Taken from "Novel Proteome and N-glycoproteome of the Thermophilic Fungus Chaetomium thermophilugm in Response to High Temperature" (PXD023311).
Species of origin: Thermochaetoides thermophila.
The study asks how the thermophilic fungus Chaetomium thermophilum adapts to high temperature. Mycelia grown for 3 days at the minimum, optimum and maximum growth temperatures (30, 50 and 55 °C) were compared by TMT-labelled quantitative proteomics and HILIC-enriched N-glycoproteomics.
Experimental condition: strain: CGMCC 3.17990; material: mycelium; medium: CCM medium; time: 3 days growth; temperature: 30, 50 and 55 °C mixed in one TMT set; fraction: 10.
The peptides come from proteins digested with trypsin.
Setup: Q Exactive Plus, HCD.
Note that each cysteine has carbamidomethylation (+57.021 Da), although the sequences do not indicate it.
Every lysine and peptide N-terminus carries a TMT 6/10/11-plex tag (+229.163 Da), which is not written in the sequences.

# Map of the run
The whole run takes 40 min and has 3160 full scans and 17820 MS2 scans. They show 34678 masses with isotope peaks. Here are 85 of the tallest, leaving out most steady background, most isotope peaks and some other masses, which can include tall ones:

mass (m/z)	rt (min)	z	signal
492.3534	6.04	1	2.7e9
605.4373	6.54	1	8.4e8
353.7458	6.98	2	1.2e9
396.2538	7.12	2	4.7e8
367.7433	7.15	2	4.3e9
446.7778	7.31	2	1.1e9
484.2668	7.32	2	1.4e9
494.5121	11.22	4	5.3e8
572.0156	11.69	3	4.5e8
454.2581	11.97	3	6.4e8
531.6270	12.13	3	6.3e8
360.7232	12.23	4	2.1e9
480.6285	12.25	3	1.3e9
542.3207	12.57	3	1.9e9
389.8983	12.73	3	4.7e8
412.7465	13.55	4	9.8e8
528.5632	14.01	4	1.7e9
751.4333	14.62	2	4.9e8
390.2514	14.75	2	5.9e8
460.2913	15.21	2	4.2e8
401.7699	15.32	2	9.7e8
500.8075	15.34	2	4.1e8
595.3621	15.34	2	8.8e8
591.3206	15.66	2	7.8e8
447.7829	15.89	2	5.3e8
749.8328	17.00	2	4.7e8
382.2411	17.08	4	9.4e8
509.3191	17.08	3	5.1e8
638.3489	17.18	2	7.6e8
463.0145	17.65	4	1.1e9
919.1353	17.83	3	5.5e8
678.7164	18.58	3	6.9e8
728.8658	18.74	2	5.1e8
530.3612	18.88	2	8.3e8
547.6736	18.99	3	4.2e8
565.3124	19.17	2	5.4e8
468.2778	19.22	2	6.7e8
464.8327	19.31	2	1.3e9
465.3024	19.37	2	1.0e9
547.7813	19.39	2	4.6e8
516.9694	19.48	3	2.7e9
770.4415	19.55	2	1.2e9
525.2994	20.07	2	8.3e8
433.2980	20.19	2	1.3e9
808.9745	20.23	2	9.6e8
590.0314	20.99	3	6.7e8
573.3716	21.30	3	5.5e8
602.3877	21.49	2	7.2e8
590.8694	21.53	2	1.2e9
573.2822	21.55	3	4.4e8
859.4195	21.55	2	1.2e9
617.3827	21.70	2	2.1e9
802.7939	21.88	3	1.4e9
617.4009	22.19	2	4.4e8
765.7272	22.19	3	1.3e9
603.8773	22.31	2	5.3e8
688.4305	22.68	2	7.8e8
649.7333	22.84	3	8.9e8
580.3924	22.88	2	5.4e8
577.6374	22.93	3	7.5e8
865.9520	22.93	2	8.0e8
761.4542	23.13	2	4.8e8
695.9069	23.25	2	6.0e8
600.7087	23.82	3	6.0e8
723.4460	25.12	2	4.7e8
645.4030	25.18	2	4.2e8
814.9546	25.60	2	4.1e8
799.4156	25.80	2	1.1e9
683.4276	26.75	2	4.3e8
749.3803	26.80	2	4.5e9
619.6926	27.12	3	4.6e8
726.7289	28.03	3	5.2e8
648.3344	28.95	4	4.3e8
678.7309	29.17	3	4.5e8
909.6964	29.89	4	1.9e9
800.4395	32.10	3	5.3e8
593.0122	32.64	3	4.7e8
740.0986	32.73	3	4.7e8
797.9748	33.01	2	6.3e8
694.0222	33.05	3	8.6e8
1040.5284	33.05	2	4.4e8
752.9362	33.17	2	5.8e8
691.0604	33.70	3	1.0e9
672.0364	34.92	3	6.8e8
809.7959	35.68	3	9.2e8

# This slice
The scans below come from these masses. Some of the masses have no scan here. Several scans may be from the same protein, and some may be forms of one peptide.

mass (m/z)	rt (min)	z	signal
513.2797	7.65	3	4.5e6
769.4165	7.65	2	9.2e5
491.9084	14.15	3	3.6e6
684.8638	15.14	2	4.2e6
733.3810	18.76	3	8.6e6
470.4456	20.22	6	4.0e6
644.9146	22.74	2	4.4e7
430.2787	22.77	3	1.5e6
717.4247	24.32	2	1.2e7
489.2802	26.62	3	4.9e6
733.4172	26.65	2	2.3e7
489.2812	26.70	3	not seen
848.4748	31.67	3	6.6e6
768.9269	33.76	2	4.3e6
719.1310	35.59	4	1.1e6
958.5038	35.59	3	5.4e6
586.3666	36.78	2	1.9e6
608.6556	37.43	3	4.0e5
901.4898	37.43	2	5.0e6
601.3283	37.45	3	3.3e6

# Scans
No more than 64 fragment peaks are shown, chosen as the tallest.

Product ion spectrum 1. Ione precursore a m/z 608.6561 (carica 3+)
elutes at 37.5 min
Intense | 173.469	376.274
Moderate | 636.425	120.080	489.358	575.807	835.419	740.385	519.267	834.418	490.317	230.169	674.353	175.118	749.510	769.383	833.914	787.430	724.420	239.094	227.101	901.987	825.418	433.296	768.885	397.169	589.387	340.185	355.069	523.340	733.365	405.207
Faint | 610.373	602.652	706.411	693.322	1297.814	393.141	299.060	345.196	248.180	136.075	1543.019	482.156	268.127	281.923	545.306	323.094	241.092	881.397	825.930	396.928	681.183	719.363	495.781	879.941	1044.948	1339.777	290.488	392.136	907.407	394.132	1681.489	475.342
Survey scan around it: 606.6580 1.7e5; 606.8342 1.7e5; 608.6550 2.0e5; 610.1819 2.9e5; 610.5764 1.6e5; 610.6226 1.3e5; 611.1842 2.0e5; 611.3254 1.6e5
Call: DISELLDVAEEALR plus a sodium ion in place of a proton (+21.982 Da), site not determined - 0.30; else another sequence or form - 0.70
Source protein: IMP-specific 5'-nucleotidase 1 (CTHT_0011740, G0S0Z1, Chaetomium thermophilum), if the peptide is right
Ion assignments: [(175.118, "y1"), (230.169, "cleaved tag"), (345.196, "b1"), (519.267, "y9++"), (545.306, "b3"), (575.807, "y10++"), (602.652, "prec-H2O+++"), (674.353, "b4"), (740.385, "y13++"), (787.430, "b5"), (907.407, "y8-NH3")]

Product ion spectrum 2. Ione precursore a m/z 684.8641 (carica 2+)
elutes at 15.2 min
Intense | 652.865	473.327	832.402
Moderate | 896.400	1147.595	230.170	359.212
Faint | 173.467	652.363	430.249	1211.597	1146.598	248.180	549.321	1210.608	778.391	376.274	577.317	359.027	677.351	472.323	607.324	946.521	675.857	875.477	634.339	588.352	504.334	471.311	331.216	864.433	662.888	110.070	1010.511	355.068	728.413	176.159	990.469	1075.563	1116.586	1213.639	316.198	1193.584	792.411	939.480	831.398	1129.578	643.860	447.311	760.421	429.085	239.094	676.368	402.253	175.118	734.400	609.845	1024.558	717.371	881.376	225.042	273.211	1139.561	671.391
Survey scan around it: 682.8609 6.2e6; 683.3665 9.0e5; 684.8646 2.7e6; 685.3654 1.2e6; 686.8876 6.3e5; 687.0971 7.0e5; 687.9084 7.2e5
Call: EAFGM[+15.9949]DPK - 0.99
Source protein: Nuclear movement protein nudC (CTHT_0060780, G0SF47, Chaetomium thermophilum)
Ion assignments: [(230.170, "cleaved tag"), (331.216, "a1"), (359.212, "b1"), (376.274, "y1"), (402.253, "a2"), (430.249, "b2"), (473.327, "y2"), (549.321, "a3"), (577.317, "b3"), (588.352, "y3"), (634.339, "b4"), (652.865, "prec-CH4SO++"), (671.391, "y4-CH4SO"), (675.857, "prec-H2O++"), (717.371, "b5-CH4SO"), (728.413, "y5-CH4SO"), (792.411, "y5"), (832.402, "b6-CH4SO"), (875.477, "y6-CH4SO"), (896.400, "b6"), (939.480, "y6"), (946.521, "y7-CH4SO"), (1010.511, "y7")]

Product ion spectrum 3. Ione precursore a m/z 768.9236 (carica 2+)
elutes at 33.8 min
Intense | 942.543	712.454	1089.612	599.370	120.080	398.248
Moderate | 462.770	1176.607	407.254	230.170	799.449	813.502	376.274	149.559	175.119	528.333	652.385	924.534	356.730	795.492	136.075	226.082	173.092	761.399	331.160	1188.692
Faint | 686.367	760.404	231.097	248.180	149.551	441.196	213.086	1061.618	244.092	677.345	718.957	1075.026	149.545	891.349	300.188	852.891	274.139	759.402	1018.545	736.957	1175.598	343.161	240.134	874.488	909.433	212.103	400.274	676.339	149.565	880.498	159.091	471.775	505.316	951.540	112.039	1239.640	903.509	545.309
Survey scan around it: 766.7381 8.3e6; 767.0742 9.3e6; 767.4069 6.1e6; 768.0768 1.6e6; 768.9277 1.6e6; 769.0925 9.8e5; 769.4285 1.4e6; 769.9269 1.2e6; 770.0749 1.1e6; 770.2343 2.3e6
Call: AVQAITEFVGTAT - 0.99
Source protein: Protein BCP1 (CTHT_0034510, G0S6D3, Chaetomium thermophilum)
Ion assignments: [(120.080, "imm(F)"), (173.092, "y2-H2O"), (213.086, "int. TE-H2O"), (230.170, "cleaved tag"), (231.097, "int. TE"), (274.139, "y3-H2O"), (331.160, "y4-H2O"), (400.274, "b2"), (528.333, "b3"), (599.370, "b4"), (712.454, "b5"), (795.492, "b6-H2O"), (813.502, "b6"), (924.534, "b7-H2O"), (942.543, "b7"), (1061.618, "a8"), (1089.612, "b8")]

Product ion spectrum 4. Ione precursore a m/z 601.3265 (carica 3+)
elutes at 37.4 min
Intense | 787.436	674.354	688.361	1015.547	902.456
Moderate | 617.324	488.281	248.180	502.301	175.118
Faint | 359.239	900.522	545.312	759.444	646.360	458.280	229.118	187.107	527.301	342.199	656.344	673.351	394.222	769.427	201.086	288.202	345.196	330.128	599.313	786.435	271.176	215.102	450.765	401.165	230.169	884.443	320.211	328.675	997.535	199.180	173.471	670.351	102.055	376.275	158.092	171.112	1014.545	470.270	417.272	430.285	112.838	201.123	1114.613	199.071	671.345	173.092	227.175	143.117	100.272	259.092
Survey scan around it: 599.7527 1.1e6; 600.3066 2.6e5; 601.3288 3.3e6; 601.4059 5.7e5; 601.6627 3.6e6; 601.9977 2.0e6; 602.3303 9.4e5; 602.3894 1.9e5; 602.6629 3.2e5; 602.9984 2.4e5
Call: DISELLDVAEEALR - 0.99
Source protein: IMP-specific 5'-nucleotidase 1 (CTHT_0011740, G0S0Z1, Chaetomium thermophilum)
Ion assignments: [(102.055, "imm(E)"), (143.117, "int. VA-CO"), (158.092, "y1-NH3"), (171.112, "int. VA"), (173.092, "int. AE-CO"), (175.118, "y1"), (187.107, "int. DV-CO"), (199.180, "int. LL-CO"), (201.086, "int. AE"), (201.123, "int. IS"), (215.102, "int. DV"), (227.175, "int. LL"), (229.118, "int. LD"), (230.169, "cleaved tag"), (259.092, "int. EE"), (271.176, "y2-NH3"), (288.202, "y2"), (330.128, "int. AEE"), (342.199, "int. LLD"), (345.196, "b1"), (359.239, "y3"), (394.222, "y7++"), (401.165, "int. AEEA"), (430.285, "a2"), (458.280, "b2"), (470.270, "y4-H2O"), (488.281, "y4"), (527.301, "b3-H2O"), (545.312, "b3"), (599.313, "y5-H2O"), (617.324, "y5"), (646.360, "a4"), (656.344, "b4-H2O"), (670.351, "y6-H2O"), (674.354, "b4"), (688.361, "y6"), (759.444, "a5"), (769.427, "b5-H2O"), (787.436, "b5"), (884.443, "y8-H2O"), (900.522, "b6"), (902.456, "y8"), (997.535, "b7-H2O"), (1015.547, "b7"), (1114.613, "b8")]

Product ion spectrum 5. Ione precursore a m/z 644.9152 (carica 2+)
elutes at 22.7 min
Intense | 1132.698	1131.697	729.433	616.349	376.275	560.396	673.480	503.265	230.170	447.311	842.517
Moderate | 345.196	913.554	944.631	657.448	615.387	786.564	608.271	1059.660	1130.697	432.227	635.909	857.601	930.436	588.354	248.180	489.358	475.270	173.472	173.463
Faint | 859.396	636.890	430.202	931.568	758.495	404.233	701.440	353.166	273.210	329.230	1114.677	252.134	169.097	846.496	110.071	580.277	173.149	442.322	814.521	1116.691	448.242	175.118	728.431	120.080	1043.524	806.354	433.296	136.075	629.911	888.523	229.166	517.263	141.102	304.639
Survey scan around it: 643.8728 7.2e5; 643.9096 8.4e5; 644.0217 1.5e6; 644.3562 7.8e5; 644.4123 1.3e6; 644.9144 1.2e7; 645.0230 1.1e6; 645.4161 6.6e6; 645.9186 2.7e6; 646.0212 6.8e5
Call: DSAILLAK - 0.99
Source protein: NAD-dependent epimerase/dehydratase domain-containing protein (CTHT_0024870, G0S5N2, Chaetomium thermophilum)
Ion assignments: [(230.170, "cleaved tag"), (345.196, "b1"), (376.275, "y1"), (404.233, "a2"), (432.227, "b2"), (447.311, "y2"), (475.270, "a3"), (503.265, "b3"), (560.396, "y3"), (588.354, "a4"), (616.349, "b4"), (635.909, "prec-H2O++"), (673.480, "y4"), (701.440, "a5"), (729.433, "b5"), (786.564, "y5"), (814.521, "a6"), (842.517, "b6"), (857.601, "y6"), (913.554, "b7"), (944.631, "y7")]
Probably mixed in: SMCPPGALETPAIK [z=3] - b2 448.242, y2 489.358, b3 608.271, y4 657.448, y5 758.495, b6 859.396, b7 930.436, b8 1043.524

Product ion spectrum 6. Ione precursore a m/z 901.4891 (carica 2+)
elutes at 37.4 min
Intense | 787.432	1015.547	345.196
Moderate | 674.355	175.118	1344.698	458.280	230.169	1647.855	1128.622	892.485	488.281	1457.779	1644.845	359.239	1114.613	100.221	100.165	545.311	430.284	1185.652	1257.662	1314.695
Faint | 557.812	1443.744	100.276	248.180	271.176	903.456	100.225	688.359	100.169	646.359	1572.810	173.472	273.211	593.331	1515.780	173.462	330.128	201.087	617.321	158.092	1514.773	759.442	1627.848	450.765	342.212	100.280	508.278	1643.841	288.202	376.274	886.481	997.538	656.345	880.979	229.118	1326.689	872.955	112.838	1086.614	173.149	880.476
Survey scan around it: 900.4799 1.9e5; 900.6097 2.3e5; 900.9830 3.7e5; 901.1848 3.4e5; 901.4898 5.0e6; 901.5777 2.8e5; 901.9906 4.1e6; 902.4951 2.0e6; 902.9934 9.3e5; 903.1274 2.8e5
The same neutral mass as scan 4, at another charge and at about the same time. Recurring here: that scan's b7, b8, y1, y2, y3, y4, y5 and y6.
Call: DISELLDVAEEALR - 0.99
Source protein: IMP-specific 5'-nucleotidase 1 (CTHT_0011740, G0S0Z1, Chaetomium thermophilum)
Ion assignments: [(158.092, "y1-NH3"), (175.118, "y1"), (201.087, "int. AE"), (229.118, "int. LD"), (230.169, "cleaved tag"), (271.176, "y2-NH3"), (288.202, "y2"), (330.128, "int. AEE"), (342.212, "y3-NH3"), (345.196, "b1"), (359.239, "y3"), (430.284, "a2"), (458.280, "b2"), (488.281, "y4"), (508.278, "y9++"), (545.311, "b3"), (617.321, "y5"), (646.359, "a4"), (656.345, "b4-H2O"), (674.355, "b4"), (688.359, "y6"), (759.442, "a5"), (787.432, "b5"), (892.485, "prec-H2O++"), (997.538, "b7-H2O"), (1015.547, "b7"), (1086.614, "a8"), (1114.613, "b8"), (1128.622, "y10"), (1185.652, "b9"), (1257.662, "y11"), (1314.695, "b10"), (1326.689, "y12-H2O"), (1344.698, "y12"), (1443.744, "b11"), (1457.779, "y13"), (1514.773, "b12"), (1515.780, "b12 iso1"), (1627.848, "b13")]

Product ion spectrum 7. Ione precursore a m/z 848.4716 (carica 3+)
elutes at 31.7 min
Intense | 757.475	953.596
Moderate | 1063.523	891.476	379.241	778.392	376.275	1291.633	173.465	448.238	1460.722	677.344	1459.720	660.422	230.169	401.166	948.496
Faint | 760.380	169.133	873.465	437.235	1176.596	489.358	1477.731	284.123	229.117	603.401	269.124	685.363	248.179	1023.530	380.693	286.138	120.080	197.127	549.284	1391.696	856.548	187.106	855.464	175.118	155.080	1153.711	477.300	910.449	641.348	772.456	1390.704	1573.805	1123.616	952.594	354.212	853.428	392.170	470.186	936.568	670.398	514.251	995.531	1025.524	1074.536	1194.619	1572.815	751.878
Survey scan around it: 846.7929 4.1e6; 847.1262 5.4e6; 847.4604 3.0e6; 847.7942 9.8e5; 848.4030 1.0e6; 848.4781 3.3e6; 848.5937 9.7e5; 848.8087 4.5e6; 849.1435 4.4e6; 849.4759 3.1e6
Call: W[+31.9898]TQTIGDLDVSIPVPGNIK - 0.90
Source protein: Nuclear movement protein nudC (CTHT_0060780, G0SF47, Chaetomium thermophilum)
Ion assignments: [(155.080, "int. PG"), (169.133, "int. PV-CO"), (187.106, "int. VS"), (197.127, "int. PV"), (229.117, "int. DL"), (230.169, "cleaved tag"), (269.124, "int. PGN"), (286.138, "int. IGD"), (376.275, "y1"), (379.241, "y5++"), (401.166, "int. GDLD"), (448.238, "b1"), (477.300, "y7++"), (489.358, "y2"), (549.284, "b2"), (603.401, "y3"), (660.422, "y4"), (677.344, "b3"), (757.475, "y5"), (760.380, "b4-H2O"), (778.392, "b4"), (856.548, "y6"), (873.465, "b5-H2O"), (891.476, "b5"), (936.568, "y7-NH3"), (948.496, "b6"), (953.596, "y7"), (1063.523, "b7"), (1153.711, "y9"), (1176.596, "b8"), (1291.633, "b9"), (1390.704, "b10"), (1391.696, "b10 iso1"), (1459.720, "b11-H2O"), (1460.722, "b11-H2O iso1"), (1477.731, "b11"), (1572.815, "b12-H2O")]

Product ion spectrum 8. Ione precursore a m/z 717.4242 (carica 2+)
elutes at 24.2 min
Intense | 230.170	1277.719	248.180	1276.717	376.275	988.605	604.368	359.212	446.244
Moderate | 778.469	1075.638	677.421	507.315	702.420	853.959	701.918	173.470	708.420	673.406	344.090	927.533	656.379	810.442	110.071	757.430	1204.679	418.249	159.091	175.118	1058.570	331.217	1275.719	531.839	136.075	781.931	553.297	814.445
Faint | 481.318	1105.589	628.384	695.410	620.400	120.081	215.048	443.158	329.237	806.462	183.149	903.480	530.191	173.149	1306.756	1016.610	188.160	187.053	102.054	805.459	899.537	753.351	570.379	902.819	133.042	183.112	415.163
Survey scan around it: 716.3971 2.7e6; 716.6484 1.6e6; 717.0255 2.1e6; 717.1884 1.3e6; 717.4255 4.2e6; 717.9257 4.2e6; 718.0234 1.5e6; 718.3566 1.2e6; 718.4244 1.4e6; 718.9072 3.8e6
Call: ESPITGLMK - 0.99
Source protein: NAD-dependent epimerase/dehydratase domain-containing protein (CTHT_0024870, G0S5N2, Chaetomium thermophilum)
Ion assignments: [(102.054, "imm(E)"), (230.170, "cleaved tag"), (331.217, "a1"), (359.212, "b1"), (376.275, "y1"), (418.249, "a2"), (446.244, "b2"), (507.315, "y2"), (620.400, "y3"), (628.384, "a4"), (656.379, "b4"), (677.421, "y4"), (708.420, "prec-H2O++"), (757.430, "b5"), (778.469, "y5"), (814.445, "b6"), (899.537, "a7"), (927.533, "b7"), (988.605, "y7"), (1058.570, "b8"), (1075.638, "y8")]

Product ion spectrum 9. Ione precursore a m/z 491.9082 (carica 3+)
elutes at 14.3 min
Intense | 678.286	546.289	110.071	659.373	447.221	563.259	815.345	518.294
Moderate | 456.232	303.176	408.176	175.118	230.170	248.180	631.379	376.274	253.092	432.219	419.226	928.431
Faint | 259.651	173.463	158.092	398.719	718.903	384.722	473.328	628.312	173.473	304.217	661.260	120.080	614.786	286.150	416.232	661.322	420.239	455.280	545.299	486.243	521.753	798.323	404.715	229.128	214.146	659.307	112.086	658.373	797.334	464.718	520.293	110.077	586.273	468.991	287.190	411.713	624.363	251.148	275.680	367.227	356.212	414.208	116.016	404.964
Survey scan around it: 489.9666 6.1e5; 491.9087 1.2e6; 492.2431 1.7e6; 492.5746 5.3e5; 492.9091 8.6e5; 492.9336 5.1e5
Call: GCVLHDMEGAR - 0.99
Source protein: Tetratricopeptide repeat domain-containing protein (CTHT_0031070, G0S484, Chaetomium thermophilum)
Ion assignments: [(110.071, "imm(H)"), (112.086, "imm(R-NH3)"), (158.092, "y1-NH3"), (175.118, "y1"), (229.128, "y2-NH3"), (230.170, "cleaved tag"), (251.148, "int. LH"), (253.092, "int. HD"), (286.150, "y3-NH3"), (287.190, "b1"), (303.176, "y3"), (398.719, "b5++"), (408.176, "y7++"), (414.208, "y4-H2O"), (419.226, "a2"), (432.219, "y4"), (447.221, "b2"), (456.232, "b6++"), (464.718, "y8++"), (518.294, "a3"), (521.753, "b7++"), (546.289, "b3"), (563.259, "y5"), (586.273, "b8++"), (614.786, "b9++"), (631.379, "a4"), (659.373, "b4"), (661.260, "y6-NH3"), (678.286, "y6"), (797.334, "y7-H2O"), (798.323, "y7-NH3"), (815.345, "y7"), (928.431, "y8")]

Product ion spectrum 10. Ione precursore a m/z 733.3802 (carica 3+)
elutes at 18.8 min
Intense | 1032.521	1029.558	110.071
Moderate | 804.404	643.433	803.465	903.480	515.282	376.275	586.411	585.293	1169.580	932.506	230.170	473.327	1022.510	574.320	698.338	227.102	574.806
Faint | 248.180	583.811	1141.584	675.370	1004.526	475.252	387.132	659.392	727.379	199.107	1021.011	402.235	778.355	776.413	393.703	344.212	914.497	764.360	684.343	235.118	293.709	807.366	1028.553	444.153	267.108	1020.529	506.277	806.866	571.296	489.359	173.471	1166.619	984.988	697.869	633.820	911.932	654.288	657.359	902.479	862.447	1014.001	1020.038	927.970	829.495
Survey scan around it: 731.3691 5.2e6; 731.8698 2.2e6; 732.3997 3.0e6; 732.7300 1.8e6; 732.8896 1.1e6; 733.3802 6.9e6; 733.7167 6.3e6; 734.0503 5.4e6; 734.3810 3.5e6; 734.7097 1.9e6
Call: NMVTEVEHPECGPIK - 0.99
Source protein: PHD-type domain-containing protein (CTHT_0034950, G0S6H6, Chaetomium thermophilum)
Ion assignments: [(110.071, "imm(H)"), (199.107, "int. PE-CO"), (227.102, "int. PE"), (230.170, "cleaved tag"), (235.118, "int. HP"), (267.108, "int. EH"), (293.709, "y3++"), (344.212, "b1"), (376.275, "y1"), (387.132, "int. PEC"), (402.235, "y5++"), (444.153, "int. PECG"), (475.252, "b2"), (489.359, "y2"), (506.277, "y7-H2O++"), (515.282, "y7++"), (574.320, "b3"), (574.806, "y8-H2O++"), (583.811, "y8++"), (585.293, "b8++"), (586.411, "y3"), (633.820, "b9++"), (643.433, "y4"), (654.288, "int. PECGPI"), (657.359, "b4-H2O"), (675.370, "b4"), (697.869, "y10++"), (698.338, "b10++"), (727.379, "prec-H2O+++"), (776.413, "a5"), (778.355, "b11++"), (803.465, "y5"), (804.404, "b5"), (806.866, "b12++"), (807.366, "b12++ iso1"), (862.447, "y13++"), (903.480, "b6"), (911.932, "b14++"), (914.497, "y6-H2O"), (927.970, "y14++"), (932.506, "y6"), (1004.526, "a7"), (1029.558, "y7"), (1032.521, "b7"), (1141.584, "a8"), (1166.619, "y8"), (1169.580, "b8")]

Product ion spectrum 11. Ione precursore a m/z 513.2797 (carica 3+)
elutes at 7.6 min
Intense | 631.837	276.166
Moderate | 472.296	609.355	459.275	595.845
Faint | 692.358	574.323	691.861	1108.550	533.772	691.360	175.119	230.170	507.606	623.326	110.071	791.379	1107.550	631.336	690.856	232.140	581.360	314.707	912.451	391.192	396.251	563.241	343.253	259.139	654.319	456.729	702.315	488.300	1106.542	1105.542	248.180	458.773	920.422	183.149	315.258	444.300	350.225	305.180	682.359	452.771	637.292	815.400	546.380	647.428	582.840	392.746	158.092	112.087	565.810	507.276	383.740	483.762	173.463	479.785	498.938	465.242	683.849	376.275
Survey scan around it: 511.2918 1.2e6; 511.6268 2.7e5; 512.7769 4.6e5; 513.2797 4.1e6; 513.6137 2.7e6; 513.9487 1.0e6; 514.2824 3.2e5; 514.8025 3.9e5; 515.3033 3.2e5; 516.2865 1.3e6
Call: IEHPIRGDDTR - 0.99
Source protein: PHD-type domain-containing protein (CTHT_0034950, G0S6H6, Chaetomium thermophilum)
Ion assignments: [(110.071, "imm(H)"), (112.087, "imm(R-NH3)"), (158.092, "y1-NH3"), (175.119, "y1"), (230.170, "cleaved tag"), (259.139, "y2-NH3"), (276.166, "y2"), (305.180, "b3++"), (315.258, "a1"), (343.253, "b1"), (391.192, "y3"), (444.300, "a2"), (456.729, "y8-NH3++"), (465.242, "y8++"), (472.296, "b2"), (479.785, "b6-NH3++"), (488.300, "b6++"), (507.276, "prec-H2O+++"), (507.606, "prec-NH3+++"), (533.772, "y9++"), (563.241, "y5"), (565.810, "b8-NH3++"), (574.323, "b8++"), (581.360, "a3"), (609.355, "b3"), (623.326, "b9-NH3++"), (631.837, "b9++"), (654.319, "int. PIRGDD"), (682.359, "b10++"), (702.315, "y6-NH3"), (815.400, "y7-NH3"), (912.451, "y8-NH3")]

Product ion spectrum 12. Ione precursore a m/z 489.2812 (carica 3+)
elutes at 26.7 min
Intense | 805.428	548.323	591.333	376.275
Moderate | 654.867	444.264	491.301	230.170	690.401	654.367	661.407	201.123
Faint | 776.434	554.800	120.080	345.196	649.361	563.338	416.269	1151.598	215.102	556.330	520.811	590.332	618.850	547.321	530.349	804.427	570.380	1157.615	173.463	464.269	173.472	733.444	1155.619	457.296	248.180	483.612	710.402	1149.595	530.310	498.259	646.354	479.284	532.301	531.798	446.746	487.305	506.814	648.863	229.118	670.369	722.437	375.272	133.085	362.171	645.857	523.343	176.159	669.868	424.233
Call: DVFVDIGDK - 0.99
Source protein: IMP-specific 5'-nucleotidase 1 (CTHT_0011740, G0S0Z1, Chaetomium thermophilum)
Ion assignments: [(120.080, "imm(F)"), (201.123, "int. DI-CO"), (215.102, "int. VD"), (229.118, "int. DI"), (230.170, "cleaved tag"), (345.196, "b1"), (362.171, "int. FVD"), (376.275, "y1"), (416.269, "a2"), (444.264, "b2"), (491.301, "y2"), (530.310, "y3-H2O"), (548.323, "y3"), (563.338, "a3"), (591.333, "b3"), (661.407, "y4"), (690.401, "b4"), (776.434, "y5"), (805.428, "b5")]

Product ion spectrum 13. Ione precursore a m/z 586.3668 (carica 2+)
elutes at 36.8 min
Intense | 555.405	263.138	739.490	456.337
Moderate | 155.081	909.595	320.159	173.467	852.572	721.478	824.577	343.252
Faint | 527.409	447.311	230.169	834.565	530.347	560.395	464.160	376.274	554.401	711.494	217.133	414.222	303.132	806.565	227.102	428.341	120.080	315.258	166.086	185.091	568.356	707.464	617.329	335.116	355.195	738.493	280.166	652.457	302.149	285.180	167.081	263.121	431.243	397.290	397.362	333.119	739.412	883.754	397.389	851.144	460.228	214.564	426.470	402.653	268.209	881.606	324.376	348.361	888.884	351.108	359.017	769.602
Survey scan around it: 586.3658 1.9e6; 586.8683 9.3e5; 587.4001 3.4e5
Call: LLVPSIGPF - 0.99
Source protein: IMP-specific 5'-nucleotidase 1 (CTHT_0011740, G0S0Z1, Chaetomium thermophilum)
Ion assignments: [(120.080, "imm(F)"), (155.081, "int. GP"), (166.086, "y1"), (167.081, "int. PS-H2O"), (185.091, "int. PS"), (230.169, "cleaved tag"), (263.138, "y2"), (302.149, "y3-H2O"), (315.258, "a1"), (320.159, "y3"), (343.252, "b1"), (355.195, "int. PSIG"), (428.341, "a2"), (456.337, "b2"), (527.409, "a3"), (555.405, "b3"), (617.329, "y6"), (652.457, "b4"), (711.494, "a5"), (721.478, "b5-H2O"), (739.490, "b5"), (824.577, "a6"), (834.565, "b6-H2O"), (852.572, "b6"), (909.595, "b7")]

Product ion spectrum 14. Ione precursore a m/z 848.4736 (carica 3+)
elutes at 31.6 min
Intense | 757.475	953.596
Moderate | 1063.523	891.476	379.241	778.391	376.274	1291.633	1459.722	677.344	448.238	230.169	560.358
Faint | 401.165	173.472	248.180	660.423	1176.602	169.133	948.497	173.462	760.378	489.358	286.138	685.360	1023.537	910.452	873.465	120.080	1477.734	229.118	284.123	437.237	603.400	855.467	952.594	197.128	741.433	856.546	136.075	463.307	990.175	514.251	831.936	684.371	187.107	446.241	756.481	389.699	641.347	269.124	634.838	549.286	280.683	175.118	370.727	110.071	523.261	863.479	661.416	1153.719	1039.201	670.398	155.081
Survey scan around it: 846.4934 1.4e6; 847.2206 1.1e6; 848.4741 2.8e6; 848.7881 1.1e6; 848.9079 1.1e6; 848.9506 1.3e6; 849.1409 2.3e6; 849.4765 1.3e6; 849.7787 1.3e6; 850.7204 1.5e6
The same precursor as scan 7 and at about the same time. Shared peaks include that scan's y2, y3, y4, y5, y5++, y6, y7 and y9.
Call: W[+31.9898]TQTIGDLDVSIPVPGNIK - 0.90
Source protein: Nuclear movement protein nudC (CTHT_0060780, G0SF47, Chaetomium thermophilum)
Ion assignments: [(155.081, "int. PG"), (169.133, "int. PV-CO"), (187.107, "int. VS"), (197.128, "int. PV"), (229.118, "int. DL"), (230.169, "cleaved tag"), (269.124, "int. PGN"), (286.138, "int. IGD"), (370.727, "y5-NH3++"), (376.274, "y1"), (379.241, "y5++"), (401.165, "int. GDLD"), (448.238, "b1"), (489.358, "y2"), (549.286, "b2"), (603.400, "y3"), (660.423, "y4"), (677.344, "b3"), (757.475, "y5"), (760.378, "b4-H2O"), (778.391, "b4"), (856.546, "y6"), (863.479, "a5"), (873.465, "b5-H2O"), (891.476, "b5"), (948.497, "b6"), (953.596, "y7"), (1063.523, "b7"), (1153.719, "y9"), (1176.602, "b8"), (1291.633, "b9"), (1459.722, "b11-H2O"), (1477.734, "b11")]

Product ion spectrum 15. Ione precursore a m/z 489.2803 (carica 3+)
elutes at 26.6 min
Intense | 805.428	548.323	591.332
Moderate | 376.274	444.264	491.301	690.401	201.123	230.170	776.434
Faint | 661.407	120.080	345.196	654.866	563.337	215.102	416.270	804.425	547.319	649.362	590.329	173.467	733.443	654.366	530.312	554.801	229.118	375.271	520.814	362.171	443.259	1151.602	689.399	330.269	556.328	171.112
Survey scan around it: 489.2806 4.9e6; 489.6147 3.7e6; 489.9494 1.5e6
The same precursor as scan 12 and at about the same time. Shared peaks include that scan's b3, b4, b5, y1, y2, y3, y4 and y5.
Call: DVFVDIGDK - 0.99
Source protein: IMP-specific 5'-nucleotidase 1 (CTHT_0011740, G0S0Z1, Chaetomium thermophilum)
Ion assignments: [(120.080, "imm(F)"), (171.112, "int. IG"), (201.123, "int. DI-CO"), (215.102, "int. VD"), (229.118, "int. DI"), (230.170, "cleaved tag"), (345.196, "b1"), (362.171, "int. FVD"), (376.274, "y1"), (416.270, "a2"), (444.264, "b2"), (491.301, "y2"), (530.312, "y3-H2O"), (548.323, "y3"), (563.337, "a3"), (591.332, "b3"), (661.407, "y4"), (690.401, "b4"), (776.434, "y5"), (805.428, "b5")]

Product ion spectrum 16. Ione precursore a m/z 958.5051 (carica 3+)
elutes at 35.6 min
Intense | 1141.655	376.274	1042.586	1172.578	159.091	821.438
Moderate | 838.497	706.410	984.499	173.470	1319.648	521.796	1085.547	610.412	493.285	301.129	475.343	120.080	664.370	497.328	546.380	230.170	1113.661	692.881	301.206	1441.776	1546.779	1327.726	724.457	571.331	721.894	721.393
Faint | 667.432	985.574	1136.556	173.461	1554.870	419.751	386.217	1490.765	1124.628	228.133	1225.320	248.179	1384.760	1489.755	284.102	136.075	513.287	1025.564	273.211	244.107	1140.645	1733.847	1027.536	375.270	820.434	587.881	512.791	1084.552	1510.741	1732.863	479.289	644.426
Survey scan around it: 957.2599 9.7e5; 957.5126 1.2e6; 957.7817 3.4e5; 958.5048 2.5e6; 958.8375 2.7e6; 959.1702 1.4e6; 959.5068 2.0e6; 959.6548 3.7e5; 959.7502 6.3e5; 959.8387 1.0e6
Call: APVLGGNFGVWGGLFSTYDCAVK - 0.99
Source protein: Uncharacterized protein (CTHT_0041650, G0SAB2, Chaetomium thermophilum)
Ion assignments: [(120.080, "imm(F)"), (136.075, "imm(Y)"), (159.091, "imm(W)"), (228.133, "int. LGG"), (230.170, "cleaved tag"), (244.107, "int. WG"), (273.211, "a1"), (301.129, "int. WGG"), (301.206, "b1"), (376.274, "y1"), (475.343, "y2"), (497.328, "b3"), (546.380, "y3"), (610.412, "b4"), (667.432, "b5"), (706.410, "y4"), (724.457, "b6"), (821.438, "y5"), (838.497, "b7"), (984.499, "y6"), (985.574, "b8"), (1025.564, "b9-NH3"), (1042.586, "b9"), (1085.547, "y7"), (1113.661, "a10"), (1124.628, "b10-NH3"), (1141.655, "b10"), (1172.578, "y8"), (1319.648, "y9"), (1327.726, "b11"), (1384.760, "b12"), (1441.776, "b13"), (1489.755, "y11"), (1490.765, "y11 iso1"), (1546.779, "y12"), (1554.870, "b14"), (1732.863, "y13")]

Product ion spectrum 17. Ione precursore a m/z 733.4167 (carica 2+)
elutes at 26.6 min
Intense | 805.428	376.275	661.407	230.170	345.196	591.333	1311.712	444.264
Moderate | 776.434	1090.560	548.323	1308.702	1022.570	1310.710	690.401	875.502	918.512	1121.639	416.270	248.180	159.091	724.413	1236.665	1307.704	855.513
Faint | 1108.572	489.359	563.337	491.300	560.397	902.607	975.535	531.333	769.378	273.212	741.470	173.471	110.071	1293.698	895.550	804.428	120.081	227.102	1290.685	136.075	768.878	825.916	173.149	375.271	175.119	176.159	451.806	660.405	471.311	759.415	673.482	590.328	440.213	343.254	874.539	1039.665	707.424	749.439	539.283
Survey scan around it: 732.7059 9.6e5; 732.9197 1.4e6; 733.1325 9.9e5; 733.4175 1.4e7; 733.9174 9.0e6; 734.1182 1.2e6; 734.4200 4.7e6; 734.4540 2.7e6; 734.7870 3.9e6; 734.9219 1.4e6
The same neutral mass as scan 15, in a different charge state and at about the same time. Shared peaks include that scan's b3, b4, b5, y1, y2, y3, y4 and y5.
Call: DVFVDIGDK - 0.99
Source protein: IMP-specific 5'-nucleotidase 1 (CTHT_0011740, G0S0Z1, Chaetomium thermophilum)
Ion assignments: [(120.081, "imm(F)"), (230.170, "cleaved tag"), (345.196, "b1"), (376.275, "y1"), (416.270, "a2"), (444.264, "b2"), (491.300, "y2"), (548.323, "y3"), (563.337, "a3"), (591.333, "b3"), (661.407, "y4"), (690.401, "b4"), (724.413, "prec-H2O++"), (776.434, "y5"), (805.428, "b5"), (875.502, "y6"), (918.512, "b6"), (975.535, "b7"), (1022.570, "y7"), (1090.560, "b8"), (1121.639, "y8")]

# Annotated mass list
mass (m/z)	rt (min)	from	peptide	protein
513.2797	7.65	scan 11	IEHPIRGDDTR	PHD-type domain-containing protein (G0S6H6)
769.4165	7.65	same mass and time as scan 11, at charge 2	IEHPIRGDDTR	PHD-type domain-containing protein (G0S6H6)
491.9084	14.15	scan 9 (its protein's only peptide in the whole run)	GCVLHDMEGAR	Tetratricopeptide repeat domain-containing protein (G0S484) (rests on one peptide)
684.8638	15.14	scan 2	EAFGM[+15.9949]DPK	Nuclear movement protein nudC (G0SF47)
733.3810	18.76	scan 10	NMVTEVEHPECGPIK	PHD-type domain-containing protein (G0S6H6)
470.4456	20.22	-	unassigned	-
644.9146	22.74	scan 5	DSAILLAK	NAD-dependent epimerase/dehydratase domain-containing protein (G0S5N2)
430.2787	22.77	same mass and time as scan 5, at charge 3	DSAILLAK	NAD-dependent epimerase/dehydratase domain-containing protein (G0S5N2)
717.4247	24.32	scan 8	ESPITGLMK	NAD-dependent epimerase/dehydratase domain-containing protein (G0S5N2)
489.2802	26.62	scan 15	DVFVDIGDK	IMP-specific 5'-nucleotidase 1 (G0S0Z1)
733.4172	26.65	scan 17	DVFVDIGDK	IMP-specific 5'-nucleotidase 1 (G0S0Z1)
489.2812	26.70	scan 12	DVFVDIGDK	IMP-specific 5'-nucleotidase 1 (G0S0Z1)
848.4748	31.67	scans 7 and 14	W[+31.9898]TQTIGDLDVSIPVPGNIK	Nuclear movement protein nudC (G0SF47)
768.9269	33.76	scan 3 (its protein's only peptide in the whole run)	AVQAITEFVGTAT	Protein BCP1 (G0S6D3) (rests on one peptide)
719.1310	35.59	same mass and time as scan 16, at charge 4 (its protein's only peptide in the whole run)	APVLGGNFGVWGGLFSTYDCAVK	Uncharacterized protein (G0SAB2) (rests on one peptide)
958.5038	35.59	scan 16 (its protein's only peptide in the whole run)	APVLGGNFGVWGGLFSTYDCAVK	Uncharacterized protein (G0SAB2) (rests on one peptide)
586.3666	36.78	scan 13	LLVPSIGPF	IMP-specific 5'-nucleotidase 1 (G0S0Z1)
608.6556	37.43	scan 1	DISELLDVAEEALR with a sodium ion in place of a proton (+21.982 Da); the site is not settled (only a guess)	IMP-specific 5'-nucleotidase 1 (G0S0Z1), if the peptide is right
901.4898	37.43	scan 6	DISELLDVAEEALR	IMP-specific 5'-nucleotidase 1 (G0S0Z1)
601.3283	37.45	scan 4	DISELLDVAEEALR	IMP-specific 5'-nucleotidase 1 (G0S0Z1)

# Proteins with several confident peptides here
- Scans 2, 7 and 14: 2 peptides of Nuclear movement protein nudC (CTHT_0060780, G0SF47, Chaetomium thermophilum). These scans cover residues 20-27 and 52-70 of its 212 residues.
- Scans 4, 6, 12, 13, 15 and 17: 3 peptides of IMP-specific 5'-nucleotidase 1 (CTHT_0011740, G0S0Z1, Chaetomium thermophilum). These scans cover residues 91-99, 267-280 and 347-355 of its 428 residues. Scan 1 may belong here too.
- Scans 5 and 8: 2 peptides of NAD-dependent epimerase/dehydratase domain-containing protein (CTHT_0024870, G0S5N2, Chaetomium thermophilum). These scans cover residues 101-109 and 153-160 of its 295 residues.
- Scans 10 and 11: 2 peptides of PHD-type domain-containing protein (CTHT_0034950, G0S6H6, Chaetomium thermophilum). These scans cover residues 70-80 and 377-391 of its 1030 residues.